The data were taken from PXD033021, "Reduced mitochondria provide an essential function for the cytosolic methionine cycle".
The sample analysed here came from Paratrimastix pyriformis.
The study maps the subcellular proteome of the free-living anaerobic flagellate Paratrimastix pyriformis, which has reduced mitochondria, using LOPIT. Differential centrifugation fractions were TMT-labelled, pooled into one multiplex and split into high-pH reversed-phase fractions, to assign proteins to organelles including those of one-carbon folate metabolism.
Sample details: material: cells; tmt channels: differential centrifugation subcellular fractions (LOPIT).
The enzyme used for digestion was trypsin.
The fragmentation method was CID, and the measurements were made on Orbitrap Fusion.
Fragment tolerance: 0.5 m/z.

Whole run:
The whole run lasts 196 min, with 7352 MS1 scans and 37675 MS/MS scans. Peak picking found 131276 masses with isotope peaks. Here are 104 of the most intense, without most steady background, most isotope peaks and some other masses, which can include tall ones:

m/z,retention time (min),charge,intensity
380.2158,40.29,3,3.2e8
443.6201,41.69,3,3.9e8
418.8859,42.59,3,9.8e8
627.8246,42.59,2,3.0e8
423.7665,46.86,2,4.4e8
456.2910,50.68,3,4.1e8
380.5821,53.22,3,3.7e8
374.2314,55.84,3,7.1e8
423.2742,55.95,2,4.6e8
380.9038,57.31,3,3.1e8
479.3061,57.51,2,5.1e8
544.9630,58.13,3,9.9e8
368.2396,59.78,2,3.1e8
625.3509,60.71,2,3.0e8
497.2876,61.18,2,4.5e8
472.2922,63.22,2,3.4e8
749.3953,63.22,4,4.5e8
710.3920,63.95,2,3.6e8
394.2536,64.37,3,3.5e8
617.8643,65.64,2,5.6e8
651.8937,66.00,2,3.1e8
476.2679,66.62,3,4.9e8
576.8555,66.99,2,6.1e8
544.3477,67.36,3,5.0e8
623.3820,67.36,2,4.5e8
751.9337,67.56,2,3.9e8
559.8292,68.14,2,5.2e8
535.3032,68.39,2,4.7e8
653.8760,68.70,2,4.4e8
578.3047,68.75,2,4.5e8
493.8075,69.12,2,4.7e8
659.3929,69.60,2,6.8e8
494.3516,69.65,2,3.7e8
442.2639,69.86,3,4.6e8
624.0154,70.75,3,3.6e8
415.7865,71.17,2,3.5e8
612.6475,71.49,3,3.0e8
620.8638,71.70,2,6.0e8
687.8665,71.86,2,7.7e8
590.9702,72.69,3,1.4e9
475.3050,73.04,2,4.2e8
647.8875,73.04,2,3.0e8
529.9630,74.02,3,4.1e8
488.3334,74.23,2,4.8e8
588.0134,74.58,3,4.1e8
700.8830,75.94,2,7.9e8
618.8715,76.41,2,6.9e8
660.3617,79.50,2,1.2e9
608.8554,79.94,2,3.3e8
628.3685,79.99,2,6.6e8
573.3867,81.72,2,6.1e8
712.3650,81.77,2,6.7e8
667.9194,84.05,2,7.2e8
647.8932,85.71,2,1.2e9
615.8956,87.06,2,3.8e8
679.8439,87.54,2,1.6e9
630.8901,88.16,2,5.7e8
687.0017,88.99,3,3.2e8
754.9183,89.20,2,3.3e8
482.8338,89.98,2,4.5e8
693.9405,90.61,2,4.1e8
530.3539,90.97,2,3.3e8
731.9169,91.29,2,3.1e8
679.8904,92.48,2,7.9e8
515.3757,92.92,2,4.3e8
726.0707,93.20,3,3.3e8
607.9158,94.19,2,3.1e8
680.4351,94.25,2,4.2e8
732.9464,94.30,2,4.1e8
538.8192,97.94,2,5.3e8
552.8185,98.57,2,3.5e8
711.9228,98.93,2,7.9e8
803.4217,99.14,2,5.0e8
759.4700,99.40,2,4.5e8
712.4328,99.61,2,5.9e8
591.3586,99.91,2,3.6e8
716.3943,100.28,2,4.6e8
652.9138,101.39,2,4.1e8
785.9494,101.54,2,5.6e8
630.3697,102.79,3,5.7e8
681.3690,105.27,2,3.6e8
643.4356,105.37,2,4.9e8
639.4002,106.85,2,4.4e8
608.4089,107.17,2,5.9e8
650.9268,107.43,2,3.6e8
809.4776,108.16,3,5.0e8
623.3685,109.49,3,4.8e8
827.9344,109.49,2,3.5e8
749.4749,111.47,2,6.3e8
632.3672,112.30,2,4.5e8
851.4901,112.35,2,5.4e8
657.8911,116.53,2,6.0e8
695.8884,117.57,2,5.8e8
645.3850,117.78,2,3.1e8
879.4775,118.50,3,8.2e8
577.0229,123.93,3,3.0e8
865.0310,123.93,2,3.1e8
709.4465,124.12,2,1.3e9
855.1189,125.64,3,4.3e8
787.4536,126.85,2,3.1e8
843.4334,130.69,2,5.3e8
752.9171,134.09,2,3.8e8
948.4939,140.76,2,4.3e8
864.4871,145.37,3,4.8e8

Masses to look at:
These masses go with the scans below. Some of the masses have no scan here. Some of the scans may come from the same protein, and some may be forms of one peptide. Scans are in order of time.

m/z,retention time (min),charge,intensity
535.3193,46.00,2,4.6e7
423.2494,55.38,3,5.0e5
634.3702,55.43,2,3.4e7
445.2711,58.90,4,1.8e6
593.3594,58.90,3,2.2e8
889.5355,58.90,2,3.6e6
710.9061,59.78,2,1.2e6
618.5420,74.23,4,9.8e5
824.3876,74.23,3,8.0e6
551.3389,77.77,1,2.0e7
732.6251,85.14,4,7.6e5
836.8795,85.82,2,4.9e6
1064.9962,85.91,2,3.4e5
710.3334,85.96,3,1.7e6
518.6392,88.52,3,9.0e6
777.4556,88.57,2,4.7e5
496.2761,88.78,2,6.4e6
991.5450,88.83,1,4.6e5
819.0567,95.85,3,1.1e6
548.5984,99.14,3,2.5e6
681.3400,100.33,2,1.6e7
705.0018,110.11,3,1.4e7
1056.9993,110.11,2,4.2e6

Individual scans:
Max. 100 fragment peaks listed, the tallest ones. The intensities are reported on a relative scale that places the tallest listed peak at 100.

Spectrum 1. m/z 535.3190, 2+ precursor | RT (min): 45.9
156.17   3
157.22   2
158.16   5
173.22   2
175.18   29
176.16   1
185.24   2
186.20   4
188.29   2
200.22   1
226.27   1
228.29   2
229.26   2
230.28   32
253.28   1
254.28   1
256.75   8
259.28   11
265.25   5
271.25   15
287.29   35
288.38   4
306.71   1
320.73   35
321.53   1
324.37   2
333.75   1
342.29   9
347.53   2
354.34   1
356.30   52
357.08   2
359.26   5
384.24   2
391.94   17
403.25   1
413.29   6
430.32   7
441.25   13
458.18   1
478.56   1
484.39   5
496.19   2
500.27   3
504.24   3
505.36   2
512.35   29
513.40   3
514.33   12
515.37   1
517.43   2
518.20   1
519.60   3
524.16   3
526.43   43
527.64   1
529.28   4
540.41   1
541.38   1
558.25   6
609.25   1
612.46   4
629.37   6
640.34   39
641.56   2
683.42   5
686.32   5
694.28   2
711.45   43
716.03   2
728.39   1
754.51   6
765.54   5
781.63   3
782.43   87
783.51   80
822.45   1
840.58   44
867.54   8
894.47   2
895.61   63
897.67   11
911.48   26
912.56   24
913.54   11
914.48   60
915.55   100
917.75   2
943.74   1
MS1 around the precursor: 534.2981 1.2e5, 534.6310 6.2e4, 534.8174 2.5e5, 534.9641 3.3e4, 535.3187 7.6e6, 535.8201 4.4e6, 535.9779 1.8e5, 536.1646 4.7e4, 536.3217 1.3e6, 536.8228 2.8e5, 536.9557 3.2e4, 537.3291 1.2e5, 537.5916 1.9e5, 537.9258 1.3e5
Candidate: [TMT6plex]-GPGAQAALR
Confidence in the match: 0.99
From: Small subunit ribosomal protein S14e (PAPYR_1246, A0ABQ9YMN4)
Annotated peaks:
m/z 175.18: y1
m/z 359.26: y3
m/z 430.32: y4
m/z 629.37: y6
m/z 783.51: y8
m/z 287.29: b1
m/z 441.25: b3
m/z 512.35: b4
m/z 640.34: b5
m/z 711.45: b6
m/z 782.43: b7
m/z 895.61: b8
m/z 158.16: y1-NH3
m/z 271.25: y2-NH3
m/z 342.29: y3-NH3
m/z 259.28: a1
m/z 356.30: a2
m/z 484.39: a4
m/z 683.42: a6
m/z 754.51: a7
m/z 867.54: a8
m/z 526.43: p-H2O^2
m/z 513.40: b4 isotope

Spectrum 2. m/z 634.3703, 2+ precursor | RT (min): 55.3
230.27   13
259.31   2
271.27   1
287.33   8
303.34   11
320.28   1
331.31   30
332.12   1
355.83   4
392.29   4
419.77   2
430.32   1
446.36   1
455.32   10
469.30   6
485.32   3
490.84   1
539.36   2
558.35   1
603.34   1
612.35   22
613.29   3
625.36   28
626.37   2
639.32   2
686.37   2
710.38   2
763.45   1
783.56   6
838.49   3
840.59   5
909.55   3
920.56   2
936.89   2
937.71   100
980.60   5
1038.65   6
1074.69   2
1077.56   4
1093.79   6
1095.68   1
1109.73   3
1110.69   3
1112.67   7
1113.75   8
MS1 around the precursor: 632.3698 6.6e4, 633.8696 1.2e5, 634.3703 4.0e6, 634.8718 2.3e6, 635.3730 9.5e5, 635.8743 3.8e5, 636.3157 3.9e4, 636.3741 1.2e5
Against scan 1, this peptide measures about 198.10 Da heavier. The peaks in common include that scan's y4 and y8. Shifted by that mass: that scan's b1 to 485.32 (b3 here), b5 to 838.49 (b7 here), b6 to 909.55 (b8 here), b7 to 980.60 (b9 here), b8 to 1093.79 (b10 here).
Candidate: [TMT6plex]-TPGPGAQAALR
Confidence in the match: 0.99
From: Small subunit ribosomal protein S14e (PAPYR_1246, A0ABQ9YMN4)
Annotated peaks:
m/z 430.32: y4
m/z 783.56: y8
m/z 392.29: y8^2
m/z 840.59: y9
m/z 937.71: y10
m/z 469.30: y10^2
m/z 331.31: b1
m/z 485.32: b3
m/z 838.49: b7
m/z 909.55: b8
m/z 980.60: b9
m/z 1093.79: b10
m/z 612.35: y6-NH3
m/z 303.34: a1
m/z 625.36: p-H2O^2
m/z 613.29: y6-NH3 isotope

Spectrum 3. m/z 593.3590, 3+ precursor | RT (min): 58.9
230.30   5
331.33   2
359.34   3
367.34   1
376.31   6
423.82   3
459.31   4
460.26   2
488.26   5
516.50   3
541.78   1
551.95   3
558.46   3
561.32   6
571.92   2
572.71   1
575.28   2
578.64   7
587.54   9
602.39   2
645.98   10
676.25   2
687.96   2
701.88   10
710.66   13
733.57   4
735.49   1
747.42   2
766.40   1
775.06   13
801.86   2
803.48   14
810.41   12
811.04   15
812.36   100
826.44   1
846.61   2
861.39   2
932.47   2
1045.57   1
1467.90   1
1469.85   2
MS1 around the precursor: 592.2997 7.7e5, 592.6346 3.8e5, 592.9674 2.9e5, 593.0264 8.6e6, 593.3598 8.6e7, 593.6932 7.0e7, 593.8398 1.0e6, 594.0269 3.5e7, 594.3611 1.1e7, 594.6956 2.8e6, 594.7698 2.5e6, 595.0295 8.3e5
Candidate: [TMT6plex]-EESTANALK[TMT6plex]K[TMT6plex]
Confidence in the match: 0.99
From: Small subunit ribosomal protein S14e (PAPYR_1246, A0ABQ9YMN4)
Annotated peaks:
m/z 376.31: y1
m/z 733.57: y2
m/z 846.61: y3
m/z 423.82: y3^2
m/z 459.31: y4^2
m/z 516.50: y5^2
m/z 551.95: y6^2
m/z 645.98: y8^2
m/z 710.66: y9^2
m/z 488.26: b2
m/z 575.28: b3
m/z 747.42: b5
m/z 861.39: b6
m/z 932.47: b7
m/z 1045.57: b8
m/z 701.88: b9^2
m/z 587.54: p-H2O^3

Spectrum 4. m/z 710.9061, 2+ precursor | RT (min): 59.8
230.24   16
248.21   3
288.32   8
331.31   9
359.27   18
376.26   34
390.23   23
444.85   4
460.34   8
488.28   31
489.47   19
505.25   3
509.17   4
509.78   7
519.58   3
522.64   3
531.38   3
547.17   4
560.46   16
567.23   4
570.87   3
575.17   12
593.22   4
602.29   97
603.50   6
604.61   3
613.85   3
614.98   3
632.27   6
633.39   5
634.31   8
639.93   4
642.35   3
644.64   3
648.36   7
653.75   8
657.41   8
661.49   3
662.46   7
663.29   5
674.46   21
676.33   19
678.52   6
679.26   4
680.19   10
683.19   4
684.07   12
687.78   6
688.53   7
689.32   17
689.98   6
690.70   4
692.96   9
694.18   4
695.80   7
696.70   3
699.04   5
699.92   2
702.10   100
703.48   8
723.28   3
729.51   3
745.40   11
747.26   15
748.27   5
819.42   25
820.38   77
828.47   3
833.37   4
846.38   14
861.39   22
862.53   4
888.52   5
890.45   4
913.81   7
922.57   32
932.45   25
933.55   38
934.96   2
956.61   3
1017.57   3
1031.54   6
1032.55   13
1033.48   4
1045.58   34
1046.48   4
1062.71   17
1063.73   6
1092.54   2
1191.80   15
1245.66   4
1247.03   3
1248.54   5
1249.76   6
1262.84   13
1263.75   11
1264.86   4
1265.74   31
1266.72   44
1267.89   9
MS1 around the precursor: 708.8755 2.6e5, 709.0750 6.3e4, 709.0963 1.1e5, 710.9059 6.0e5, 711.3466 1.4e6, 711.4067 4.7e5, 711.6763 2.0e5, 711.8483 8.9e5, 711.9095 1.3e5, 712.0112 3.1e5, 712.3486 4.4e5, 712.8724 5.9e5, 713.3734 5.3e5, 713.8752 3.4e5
Compared with scan 3, this peptide measures about 357.26 Da lighter. Shared peaks include that scan's b2, b3, b5, b6, b7, b8 and y1.
Candidate: [TMT6plex]-EESTANALK[TMT6plex]
Confidence in the match: 0.99
From: Small subunit ribosomal protein S14e (PAPYR_1246, A0ABQ9YMN4)
Annotated peaks:
m/z 376.26: y1
m/z 560.46: y3
m/z 674.46: y4
m/z 745.40: y5
m/z 933.55: y7
m/z 1062.71: y8
m/z 359.27: b1
m/z 488.28: b2
m/z 575.17: b3
m/z 676.33: b4
m/z 747.26: b5
m/z 861.39: b6
m/z 932.45: b7
m/z 1045.58: b8
m/z 657.41: y4-NH3
m/z 828.47: y6-H2O
m/z 331.31: a1
m/z 460.34: a2
m/z 648.36: a4
m/z 1017.57: a8
m/z 702.10: p-H2O^2
m/z 748.27: b5 isotope
m/z 862.53: b6 isotope
m/z 1046.48: b8 isotope
m/z 1063.73: y8 isotope

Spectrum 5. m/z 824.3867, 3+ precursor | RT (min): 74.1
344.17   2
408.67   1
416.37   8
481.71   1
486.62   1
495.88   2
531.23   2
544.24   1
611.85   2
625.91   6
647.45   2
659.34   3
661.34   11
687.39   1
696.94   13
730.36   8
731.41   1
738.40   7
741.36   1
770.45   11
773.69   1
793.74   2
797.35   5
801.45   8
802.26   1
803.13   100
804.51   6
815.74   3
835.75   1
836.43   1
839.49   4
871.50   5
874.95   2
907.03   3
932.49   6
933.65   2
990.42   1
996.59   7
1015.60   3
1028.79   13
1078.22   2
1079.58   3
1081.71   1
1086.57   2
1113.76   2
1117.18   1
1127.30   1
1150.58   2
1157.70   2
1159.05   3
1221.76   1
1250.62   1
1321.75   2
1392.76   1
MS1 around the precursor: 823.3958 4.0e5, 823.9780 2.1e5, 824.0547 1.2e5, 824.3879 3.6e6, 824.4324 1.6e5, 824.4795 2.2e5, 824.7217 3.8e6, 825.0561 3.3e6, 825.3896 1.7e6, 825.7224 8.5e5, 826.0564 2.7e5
Candidate: [TMT6plex]-ADRDESSPYAAM[Oxidation]MAAQDVAAR
Confidence in the match: 0.95
From: Small subunit ribosomal protein S14e (PAPYR_1246, A0ABQ9YMN4)
Annotated peaks:
m/z 659.34: y6
m/z 730.36: y7
m/z 801.45: y8
m/z 932.49: y9
m/z 1079.58: y10
m/z 625.91: b9^2
m/z 661.34: b10^2
m/z 696.94: b11^2
m/z 770.45: b12^2
m/z 871.50: b14^2
m/z 907.03: b15^2
m/z 1028.79: y19^2 or b17^2
m/z 731.41: y7 isotope
m/z 802.26: y8 isotope
m/z 933.65: y9 isotope

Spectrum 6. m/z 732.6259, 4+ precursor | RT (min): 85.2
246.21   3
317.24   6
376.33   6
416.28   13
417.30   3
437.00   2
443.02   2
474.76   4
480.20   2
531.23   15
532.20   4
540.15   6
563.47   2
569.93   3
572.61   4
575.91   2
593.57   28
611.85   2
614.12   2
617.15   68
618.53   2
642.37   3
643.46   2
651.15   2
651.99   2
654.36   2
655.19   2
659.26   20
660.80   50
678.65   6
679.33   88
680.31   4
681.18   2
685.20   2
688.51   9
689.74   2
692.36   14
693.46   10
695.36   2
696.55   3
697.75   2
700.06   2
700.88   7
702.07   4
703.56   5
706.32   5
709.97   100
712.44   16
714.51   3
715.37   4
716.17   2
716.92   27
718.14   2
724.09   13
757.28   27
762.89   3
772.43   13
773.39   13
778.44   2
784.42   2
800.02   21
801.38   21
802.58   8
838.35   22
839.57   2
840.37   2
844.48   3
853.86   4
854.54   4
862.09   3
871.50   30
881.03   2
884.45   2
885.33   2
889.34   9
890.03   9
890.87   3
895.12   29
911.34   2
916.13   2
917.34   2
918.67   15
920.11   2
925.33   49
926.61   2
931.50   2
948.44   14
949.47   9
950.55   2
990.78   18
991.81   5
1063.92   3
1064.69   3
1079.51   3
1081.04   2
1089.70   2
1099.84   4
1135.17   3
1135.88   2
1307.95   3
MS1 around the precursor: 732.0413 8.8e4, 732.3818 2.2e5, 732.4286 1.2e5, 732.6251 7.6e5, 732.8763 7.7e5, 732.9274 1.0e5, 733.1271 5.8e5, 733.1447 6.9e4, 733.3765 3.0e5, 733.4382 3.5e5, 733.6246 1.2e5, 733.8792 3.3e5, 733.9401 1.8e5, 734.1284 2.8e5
Relative to scan 5, the neutral mass is about 456.34 Da heavier. Shared peaks include that scan's y6, y8 and y10. Moved by the same mass, divided by the ion's charge: scan 5's b9^2 to 853.86 (b11^2 here), b10^2 to 889.34 (b12^2 here), b11^2 to 925.33 (b13^2 here), b15^2 to 1135.17 (b17^2 here).
Candidate: [TMT6plex]-VK[TMT6plex]ADRDESSPYAAMM[Oxidation]AAQDVAAR
Confidence in the match: 0.98
From: Small subunit ribosomal protein S14e (PAPYR_1246, A0ABQ9YMN4)
Annotated peaks:
m/z 246.21: y2
m/z 317.24: y3
m/z 416.28: y4
m/z 531.23: y5
m/z 659.26: y6
m/z 801.38: y8
m/z 948.44: y9
m/z 474.76: y9^2
m/z 1079.51: y10
m/z 575.91: y11^2
m/z 724.09: b9^2
m/z 772.43: b10^2
m/z 853.86: b11^2
m/z 889.34: b12^2
m/z 593.57: b12^3
m/z 925.33: b13^2
m/z 617.15: b13^3
m/z 990.78: b14^2
m/z 660.80: b14^3
m/z 1063.92: b15^2
m/z 709.97: b15^3
m/z 1135.17: b17^2
m/z 757.28: b17^3
m/z 800.02: b18^3
m/z 838.35: b19^3
m/z 871.50: b20^3
m/z 895.12: b21^3
m/z 918.67: b22^3
m/z 642.37: y6-NH3
m/z 854.54: b4-H2O
m/z 844.48: a4
m/z 417.30: y4 isotope
m/z 532.20: y5 isotope
m/z 802.58: y8 isotope
m/z 949.47: y9 isotope

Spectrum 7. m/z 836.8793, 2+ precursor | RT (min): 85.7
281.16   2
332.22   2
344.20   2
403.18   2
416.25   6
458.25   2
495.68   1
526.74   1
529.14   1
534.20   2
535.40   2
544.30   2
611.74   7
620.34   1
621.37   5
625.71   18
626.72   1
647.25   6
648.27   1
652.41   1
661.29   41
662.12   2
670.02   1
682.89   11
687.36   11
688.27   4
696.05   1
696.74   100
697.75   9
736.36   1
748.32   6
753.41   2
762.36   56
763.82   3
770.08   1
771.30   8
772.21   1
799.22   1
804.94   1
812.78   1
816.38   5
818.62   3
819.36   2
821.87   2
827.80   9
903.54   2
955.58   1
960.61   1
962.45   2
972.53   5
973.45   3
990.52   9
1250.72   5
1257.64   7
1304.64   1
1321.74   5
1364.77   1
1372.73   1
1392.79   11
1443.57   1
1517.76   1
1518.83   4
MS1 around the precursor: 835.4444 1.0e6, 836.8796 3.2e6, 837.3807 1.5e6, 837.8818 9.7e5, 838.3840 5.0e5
Relative to scan 5, the neutral mass is about 798.39 Da lighter. Recurring here: that scan's b9^2, b10^2 and b11^2. Shifted by that mass: that scan's y10 to 281.16 (y2 here).
Candidate: [TMT6plex]-ADRDESSPYAAMM
Confidence in the match: 0.99
From: Small subunit ribosomal protein S14e (PAPYR_1246, A0ABQ9YMN4)
Annotated peaks:
m/z 281.16: y2
m/z 1257.64: y11
m/z 416.25: b2
m/z 687.36: b4
m/z 816.38: b5
m/z 990.52: b7
m/z 1250.72: b9
m/z 625.71: b9^2
m/z 1321.74: b10
m/z 661.29: b10^2
m/z 1392.79: b11
m/z 696.74: b11^2
m/z 762.36: b12^2
m/z 972.53: b7-H2O
m/z 827.80: p-H2O^2
m/z 688.27: b4 isotope

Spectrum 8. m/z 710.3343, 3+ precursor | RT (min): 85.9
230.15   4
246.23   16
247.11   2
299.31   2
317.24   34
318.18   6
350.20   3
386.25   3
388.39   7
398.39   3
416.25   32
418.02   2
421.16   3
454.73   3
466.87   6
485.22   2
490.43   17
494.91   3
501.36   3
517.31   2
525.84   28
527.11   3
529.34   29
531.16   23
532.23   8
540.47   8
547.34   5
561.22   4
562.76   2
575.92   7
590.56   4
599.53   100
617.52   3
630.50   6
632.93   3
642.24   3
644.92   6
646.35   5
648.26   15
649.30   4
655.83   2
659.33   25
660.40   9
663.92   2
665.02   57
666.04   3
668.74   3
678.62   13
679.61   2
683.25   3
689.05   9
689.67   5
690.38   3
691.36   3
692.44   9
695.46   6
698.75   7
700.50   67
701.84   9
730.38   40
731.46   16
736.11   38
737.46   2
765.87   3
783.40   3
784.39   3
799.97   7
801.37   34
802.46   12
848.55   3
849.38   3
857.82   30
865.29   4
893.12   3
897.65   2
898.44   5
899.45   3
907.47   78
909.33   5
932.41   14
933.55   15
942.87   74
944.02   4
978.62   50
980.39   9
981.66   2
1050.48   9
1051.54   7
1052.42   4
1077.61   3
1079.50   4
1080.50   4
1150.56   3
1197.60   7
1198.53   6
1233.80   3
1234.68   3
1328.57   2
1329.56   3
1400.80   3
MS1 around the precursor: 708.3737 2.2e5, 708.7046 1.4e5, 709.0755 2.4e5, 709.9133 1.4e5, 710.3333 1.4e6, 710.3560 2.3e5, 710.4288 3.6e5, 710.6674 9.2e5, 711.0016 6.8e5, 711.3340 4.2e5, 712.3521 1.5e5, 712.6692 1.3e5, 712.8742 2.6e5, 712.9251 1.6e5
Compared with scan 5, this peptide measures about 342.16 Da lighter. Shared peaks include scan 5's y6, y7, y8, y9 and y10. Shifted by that mass, divided by the ion's charge: that scan's b10^2 to 490.43 (b7^2 here), b11^2 to 525.84 (b8^2 here), b12^2 to 599.53 (b9^2 here), b14^2 to 700.50 (b11^2 here), b15^2 to 736.11 (b12^2 here).
Candidate: [TMT6plex]-DESSPYAAM[Oxidation]MAAQDVAAR
Confidence in the match: 0.99
From: Small subunit ribosomal protein S14e (PAPYR_1246, A0ABQ9YMN4)
Annotated peaks:
m/z 246.23: y2
m/z 416.25: y4
m/z 659.33: y6
m/z 730.38: y7
m/z 801.37: y8
m/z 932.41: y9
m/z 466.87: y9^2
m/z 1079.50: y10
m/z 540.47: y10^2
m/z 1150.56: y11
m/z 575.92: y11^2
m/z 561.22: b3
m/z 648.26: b4
m/z 490.43: b7^2
m/z 1050.48: b8
m/z 525.84: b8^2
m/z 1197.60: b9
m/z 599.53: b9^2
m/z 1328.57: b10
m/z 665.02: b10^2
m/z 700.50: b11^2
m/z 736.11: b12^2
m/z 857.82: b14^2
m/z 942.87: b16^2
m/z 783.40: y8-H2O
m/z 933.55: b16-H2O^2
m/z 317.24: y3 or a1
m/z 531.16: y5 or y10-H2O^2
m/z 649.30: b4 isotope
m/z 660.40: y6 isotope
m/z 731.46: y7 isotope
m/z 802.46: y8 isotope

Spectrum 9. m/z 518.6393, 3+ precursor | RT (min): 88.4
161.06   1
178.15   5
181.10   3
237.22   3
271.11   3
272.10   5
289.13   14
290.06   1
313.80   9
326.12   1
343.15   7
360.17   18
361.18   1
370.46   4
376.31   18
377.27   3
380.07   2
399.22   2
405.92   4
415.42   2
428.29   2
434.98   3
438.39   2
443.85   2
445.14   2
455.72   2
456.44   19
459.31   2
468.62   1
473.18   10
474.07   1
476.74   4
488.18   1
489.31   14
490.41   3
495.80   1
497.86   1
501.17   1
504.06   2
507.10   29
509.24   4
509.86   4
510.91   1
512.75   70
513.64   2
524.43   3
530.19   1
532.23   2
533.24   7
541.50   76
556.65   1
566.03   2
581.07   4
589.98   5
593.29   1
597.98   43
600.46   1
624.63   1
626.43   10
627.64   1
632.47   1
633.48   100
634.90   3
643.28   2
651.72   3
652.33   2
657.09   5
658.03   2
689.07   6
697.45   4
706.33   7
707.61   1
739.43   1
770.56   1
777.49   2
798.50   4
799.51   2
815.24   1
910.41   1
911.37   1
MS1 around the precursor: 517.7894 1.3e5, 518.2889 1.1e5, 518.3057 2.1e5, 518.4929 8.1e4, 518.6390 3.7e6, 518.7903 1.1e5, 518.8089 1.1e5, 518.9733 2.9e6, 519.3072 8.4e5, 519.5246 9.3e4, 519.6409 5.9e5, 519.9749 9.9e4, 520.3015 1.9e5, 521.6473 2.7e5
Candidate: C[Carbamidomethyl]QALGITALHIK[TMT6plex]
Confidence in the match: 0.99
From: Small subunit ribosomal protein S14e (PAPYR_1246, A0ABQ9YMN4)
Annotated peaks:
m/z 376.31: y1
m/z 489.31: y2
m/z 626.43: y3
m/z 405.92: y5^2
m/z 456.44: y6^2
m/z 541.50: y8^2
m/z 597.98: y9^2
m/z 633.48: y10^2
m/z 697.45: y11^2
m/z 289.13: b2
m/z 360.17: b3
m/z 473.18: b4
m/z 589.98: b11^2
m/z 271.11: b2-H2O
m/z 272.10: b2-NH3
m/z 343.15: b3-NH3
m/z 361.18: b3 isotope
m/z 377.27: y1 isotope
m/z 474.07: b4 isotope
m/z 490.41: y2 isotope

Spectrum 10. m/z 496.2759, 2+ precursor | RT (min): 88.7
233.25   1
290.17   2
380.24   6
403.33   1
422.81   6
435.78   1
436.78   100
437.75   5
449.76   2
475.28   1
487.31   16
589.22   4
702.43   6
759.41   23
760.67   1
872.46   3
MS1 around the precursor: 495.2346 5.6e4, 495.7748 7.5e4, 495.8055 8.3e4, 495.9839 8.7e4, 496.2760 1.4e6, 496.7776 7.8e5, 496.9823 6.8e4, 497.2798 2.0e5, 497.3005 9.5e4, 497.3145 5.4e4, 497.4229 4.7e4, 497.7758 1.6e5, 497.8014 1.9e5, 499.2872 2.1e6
Candidate: [TMT6plex]-C[Carbamidomethyl]QALGIT
Confidence in the match: 0.99
From: Small subunit ribosomal protein S14e (PAPYR_1246, A0ABQ9YMN4)
Annotated peaks:
m/z 233.25: y2
m/z 290.17: y3
m/z 589.22: b3
m/z 702.43: b4
m/z 759.41: b5
m/z 872.46: b6
m/z 487.31: p-H2O^2

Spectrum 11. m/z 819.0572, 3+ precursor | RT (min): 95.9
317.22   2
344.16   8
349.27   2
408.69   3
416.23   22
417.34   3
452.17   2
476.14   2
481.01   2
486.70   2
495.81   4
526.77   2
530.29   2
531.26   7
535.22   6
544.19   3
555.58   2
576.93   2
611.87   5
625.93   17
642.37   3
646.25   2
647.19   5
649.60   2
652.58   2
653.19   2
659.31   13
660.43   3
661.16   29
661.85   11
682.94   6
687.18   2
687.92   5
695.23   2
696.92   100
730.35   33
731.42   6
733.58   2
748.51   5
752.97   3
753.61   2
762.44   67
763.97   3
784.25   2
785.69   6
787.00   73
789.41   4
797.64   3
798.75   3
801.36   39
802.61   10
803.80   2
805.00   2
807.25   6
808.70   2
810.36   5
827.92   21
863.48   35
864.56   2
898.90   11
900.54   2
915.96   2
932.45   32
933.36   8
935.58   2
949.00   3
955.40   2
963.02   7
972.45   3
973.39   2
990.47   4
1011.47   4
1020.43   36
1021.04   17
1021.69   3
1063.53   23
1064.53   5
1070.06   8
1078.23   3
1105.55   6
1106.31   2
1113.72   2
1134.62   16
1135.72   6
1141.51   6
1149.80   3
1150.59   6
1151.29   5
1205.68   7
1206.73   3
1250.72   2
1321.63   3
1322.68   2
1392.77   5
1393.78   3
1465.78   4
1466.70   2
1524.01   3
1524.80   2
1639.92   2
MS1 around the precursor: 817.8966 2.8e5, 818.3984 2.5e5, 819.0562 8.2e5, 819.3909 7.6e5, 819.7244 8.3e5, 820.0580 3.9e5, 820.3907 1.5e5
Against scan 5, the neutral mass is about 15.99 Da lighter. Recurring here: that scan's b9^2, b10^2, b11^2, y6, y7, y8 and y9. Moved by the same mass, divided by the ion's charge: scan 5's b12^2 to 762.44, b14^2 to 863.48, b15^2 to 898.90, y10 to 1063.53.
Candidate: [TMT6plex]-ADRDESSPYAAMMAAQDVAAR
Confidence in the match: 0.99
From: Small subunit ribosomal protein S14e (PAPYR_1246, A0ABQ9YMN4)
Annotated peaks:
m/z 317.22: y3
m/z 531.26: y5
m/z 659.31: y6
m/z 730.35: y7
m/z 801.36: y8
m/z 932.45: y9
m/z 1063.53: y10
m/z 1134.62: y11
m/z 1205.68: y12
m/z 1465.78: y14
m/z 733.58: y14^2
m/z 344.16: b4^2
m/z 408.69: b5^2
m/z 452.17: b6^2
m/z 990.47: b7
m/z 495.81: b7^2
m/z 625.93: b9^2
m/z 1321.63: b10
m/z 661.16: b10^2
m/z 1392.77: b11
m/z 696.92: b11^2
m/z 762.44: b12^2
m/z 827.92: b13^2
m/z 863.48: b14^2
m/z 898.90: b15^2
m/z 963.02: b16^2
m/z 1070.06: b18^2
m/z 1105.55: b19^2
m/z 972.45: b7-H2O
m/z 416.23: y4 or b2
m/z 1020.43: y19^2 or b17^2
m/z 660.43: y6 isotope
m/z 731.42: y7 isotope
m/z 973.39: b7-H2O isotope
m/z 1064.53: y10 isotope
m/z 1135.72: y11 isotope
m/z 1206.73: y12 isotope
m/z 1322.68: b10 isotope
m/z 1393.78: b11 isotope
m/z 1466.70: y14 isotope

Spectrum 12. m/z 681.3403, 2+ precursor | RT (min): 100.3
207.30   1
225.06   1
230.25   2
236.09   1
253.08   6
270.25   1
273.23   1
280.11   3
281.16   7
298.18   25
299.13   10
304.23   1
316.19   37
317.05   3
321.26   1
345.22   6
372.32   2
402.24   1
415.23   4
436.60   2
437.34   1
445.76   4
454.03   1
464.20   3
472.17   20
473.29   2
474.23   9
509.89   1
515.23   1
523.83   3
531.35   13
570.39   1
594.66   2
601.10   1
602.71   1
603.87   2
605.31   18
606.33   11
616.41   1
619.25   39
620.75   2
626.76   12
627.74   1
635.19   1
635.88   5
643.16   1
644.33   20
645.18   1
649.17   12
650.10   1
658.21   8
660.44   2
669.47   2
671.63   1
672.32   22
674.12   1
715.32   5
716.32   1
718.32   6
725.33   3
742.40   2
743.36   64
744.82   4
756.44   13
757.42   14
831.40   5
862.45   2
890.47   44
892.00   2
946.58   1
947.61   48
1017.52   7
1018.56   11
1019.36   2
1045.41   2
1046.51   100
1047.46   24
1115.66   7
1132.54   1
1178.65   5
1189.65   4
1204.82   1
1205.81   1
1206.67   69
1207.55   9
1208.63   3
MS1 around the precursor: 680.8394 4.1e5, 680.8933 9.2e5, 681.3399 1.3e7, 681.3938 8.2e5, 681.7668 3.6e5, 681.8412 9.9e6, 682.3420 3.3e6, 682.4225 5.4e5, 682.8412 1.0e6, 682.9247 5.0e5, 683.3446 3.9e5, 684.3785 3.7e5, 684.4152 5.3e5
Candidate: [TMT6plex]-DGELVFGVC[Carbamidomethyl]H
Confidence in the match: 0.99
From: Small subunit ribosomal protein S14e (PAPYR_1246, A0ABQ9YMN4)
Annotated peaks:
m/z 316.19: y2
m/z 415.23: y3
m/z 472.17: y4
m/z 619.25: y5
m/z 718.32: y6
m/z 831.40: y7
m/z 1017.52: y9
m/z 345.22: b1
m/z 531.35: b3
m/z 644.33: b4
m/z 743.36: b5
m/z 890.47: b6
m/z 947.61: b7
m/z 1046.51: b8
m/z 1206.67: b9
m/z 298.18: y2-H2O
m/z 725.33: b5-H2O
m/z 715.32: a5
m/z 862.45: a6
m/z 1018.56: a8
m/z 1178.65: a9
m/z 672.32: p-H2O^2
m/z 473.29: y4 isotope
m/z 645.18: b4 isotope
m/z 1047.46: b8 isotope
m/z 1207.55: b9 isotope

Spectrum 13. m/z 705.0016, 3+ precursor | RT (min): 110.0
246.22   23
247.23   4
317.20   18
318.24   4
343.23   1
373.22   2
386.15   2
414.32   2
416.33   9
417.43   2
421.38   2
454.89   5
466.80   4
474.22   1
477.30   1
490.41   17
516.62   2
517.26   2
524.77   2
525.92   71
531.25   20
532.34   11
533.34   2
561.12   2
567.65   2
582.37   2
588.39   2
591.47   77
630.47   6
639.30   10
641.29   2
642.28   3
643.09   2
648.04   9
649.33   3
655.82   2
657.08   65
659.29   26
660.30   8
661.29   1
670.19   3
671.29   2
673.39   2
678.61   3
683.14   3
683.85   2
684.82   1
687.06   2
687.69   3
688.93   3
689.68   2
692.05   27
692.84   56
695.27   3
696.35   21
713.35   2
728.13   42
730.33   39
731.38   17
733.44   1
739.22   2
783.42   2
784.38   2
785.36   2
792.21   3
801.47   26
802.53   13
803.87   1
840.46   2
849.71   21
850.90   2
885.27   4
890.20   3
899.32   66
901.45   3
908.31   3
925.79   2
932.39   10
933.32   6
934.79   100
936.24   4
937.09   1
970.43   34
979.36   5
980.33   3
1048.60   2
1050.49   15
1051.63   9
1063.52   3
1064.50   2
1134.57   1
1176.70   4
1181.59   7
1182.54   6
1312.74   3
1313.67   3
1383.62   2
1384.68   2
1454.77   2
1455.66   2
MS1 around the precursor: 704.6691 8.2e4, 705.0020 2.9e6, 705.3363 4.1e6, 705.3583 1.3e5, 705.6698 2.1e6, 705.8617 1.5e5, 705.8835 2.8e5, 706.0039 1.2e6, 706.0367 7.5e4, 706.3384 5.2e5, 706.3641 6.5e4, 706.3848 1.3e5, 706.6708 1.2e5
Against scan 8, this peptide measures about 16.00 Da lighter. Recurring here: scan 8's b8^2, y2, y4, y6, y7, y8, y9 and y9^2. Shifted by that mass, divided by the ion's charge: scan 8's b9 to 1181.59, b9^2 to 591.47, b10 to 1312.74, b10^2 to 657.08, b12^2 to 728.13.
Candidate: [TMT6plex]-DESSPYAAMMAAQDVAAR
Confidence in the match: 0.99
From: Small subunit ribosomal protein S14e (PAPYR_1246, A0ABQ9YMN4)
Annotated peaks:
m/z 246.22: y2
m/z 317.20: y3
m/z 416.33: y4
m/z 531.25: y5
m/z 659.29: y6
m/z 730.33: y7
m/z 801.47: y8
m/z 932.39: y9
m/z 466.80: y9^2
m/z 1063.52: y10
m/z 561.12: b3
m/z 908.31: b6
m/z 979.36: b7
m/z 490.41: b7^2
m/z 1050.49: b8
m/z 525.92: b8^2
m/z 1181.59: b9
m/z 591.47: b9^2
m/z 1312.74: b10
m/z 657.08: b10^2
m/z 1454.77: b12
m/z 728.13: b12^2
m/z 849.71: b14^2
m/z 899.32: b15^2
m/z 934.79: b16^2
m/z 970.43: b17^2
m/z 642.28: y6-NH3
m/z 784.38: y8-NH3
m/z 840.46: b14-H2O^2
m/z 648.04: b10-H2O^2 or b4
m/z 417.43: y4 isotope
m/z 660.30: y6 isotope
m/z 731.38: y7 isotope
m/z 802.53: y8 isotope
m/z 933.32: y9 isotope
m/z 980.33: b7 isotope
m/z 1051.63: b8 isotope
m/z 1064.50: y10 isotope
m/z 1313.67: b10 isotope
m/z 1455.66: b12 isotope

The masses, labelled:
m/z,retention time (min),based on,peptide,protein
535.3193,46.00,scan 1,[TMT6plex]-GPGAQAALR,Small subunit ribosomal protein S14e (A0ABQ9YMN4)
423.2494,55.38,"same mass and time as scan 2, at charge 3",[TMT6plex]-TPGPGAQAALR,Small subunit ribosomal protein S14e (A0ABQ9YMN4)
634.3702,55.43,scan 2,[TMT6plex]-TPGPGAQAALR,Small subunit ribosomal protein S14e (A0ABQ9YMN4)
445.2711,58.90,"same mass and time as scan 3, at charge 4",[TMT6plex]-EESTANALK[TMT6plex]K[TMT6plex],Small subunit ribosomal protein S14e (A0ABQ9YMN4)
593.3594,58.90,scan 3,[TMT6plex]-EESTANALK[TMT6plex]K[TMT6plex],Small subunit ribosomal protein S14e (A0ABQ9YMN4)
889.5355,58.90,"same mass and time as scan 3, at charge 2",[TMT6plex]-EESTANALK[TMT6plex]K[TMT6plex],Small subunit ribosomal protein S14e (A0ABQ9YMN4)
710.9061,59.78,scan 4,[TMT6plex]-EESTANALK[TMT6plex],Small subunit ribosomal protein S14e (A0ABQ9YMN4)
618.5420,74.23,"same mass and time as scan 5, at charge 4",[TMT6plex]-ADRDESSPYAAM[Oxidation]MAAQDVAAR,Small subunit ribosomal protein S14e (A0ABQ9YMN4)
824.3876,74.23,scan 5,[TMT6plex]-ADRDESSPYAAM[Oxidation]MAAQDVAAR,Small subunit ribosomal protein S14e (A0ABQ9YMN4)
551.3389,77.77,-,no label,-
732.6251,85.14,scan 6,[TMT6plex]-VK[TMT6plex]ADRDESSPYAAMM[Oxidation]AAQDVAAR,Small subunit ribosomal protein S14e (A0ABQ9YMN4)
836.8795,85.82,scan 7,[TMT6plex]-ADRDESSPYAAMM,Small subunit ribosomal protein S14e (A0ABQ9YMN4)
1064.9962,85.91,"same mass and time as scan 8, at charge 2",[TMT6plex]-DESSPYAAM[Oxidation]MAAQDVAAR,Small subunit ribosomal protein S14e (A0ABQ9YMN4)
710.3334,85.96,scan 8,[TMT6plex]-DESSPYAAM[Oxidation]MAAQDVAAR,Small subunit ribosomal protein S14e (A0ABQ9YMN4)
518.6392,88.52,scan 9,C[Carbamidomethyl]QALGITALHIK[TMT6plex],Small subunit ribosomal protein S14e (A0ABQ9YMN4)
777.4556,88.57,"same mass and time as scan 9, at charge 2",C[Carbamidomethyl]QALGITALHIK[TMT6plex],Small subunit ribosomal protein S14e (A0ABQ9YMN4)
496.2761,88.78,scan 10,[TMT6plex]-C[Carbamidomethyl]QALGIT,Small subunit ribosomal protein S14e (A0ABQ9YMN4)
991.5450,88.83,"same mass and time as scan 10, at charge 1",[TMT6plex]-C[Carbamidomethyl]QALGIT,Small subunit ribosomal protein S14e (A0ABQ9YMN4)
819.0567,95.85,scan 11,[TMT6plex]-ADRDESSPYAAMMAAQDVAAR,Small subunit ribosomal protein S14e (A0ABQ9YMN4)
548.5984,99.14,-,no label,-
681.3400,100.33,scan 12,[TMT6plex]-DGELVFGVC[Carbamidomethyl]H,Small subunit ribosomal protein S14e (A0ABQ9YMN4)
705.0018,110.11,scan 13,[TMT6plex]-DESSPYAAMMAAQDVAAR,Small subunit ribosomal protein S14e (A0ABQ9YMN4)
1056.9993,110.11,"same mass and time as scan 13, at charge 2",[TMT6plex]-DESSPYAAMMAAQDVAAR,Small subunit ribosomal protein S14e (A0ABQ9YMN4)

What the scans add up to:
- Scans 1, 2, 3, 4, 5, 6, 7, 8, 9, 10, 11, 12 and 13: 11 peptides of Small subunit ribosomal protein S14e (PAPYR_1246, A0ABQ9YMN4). These scans cover residues 19-28, 32-41, 71-105 and 116-126 of its 160 residues.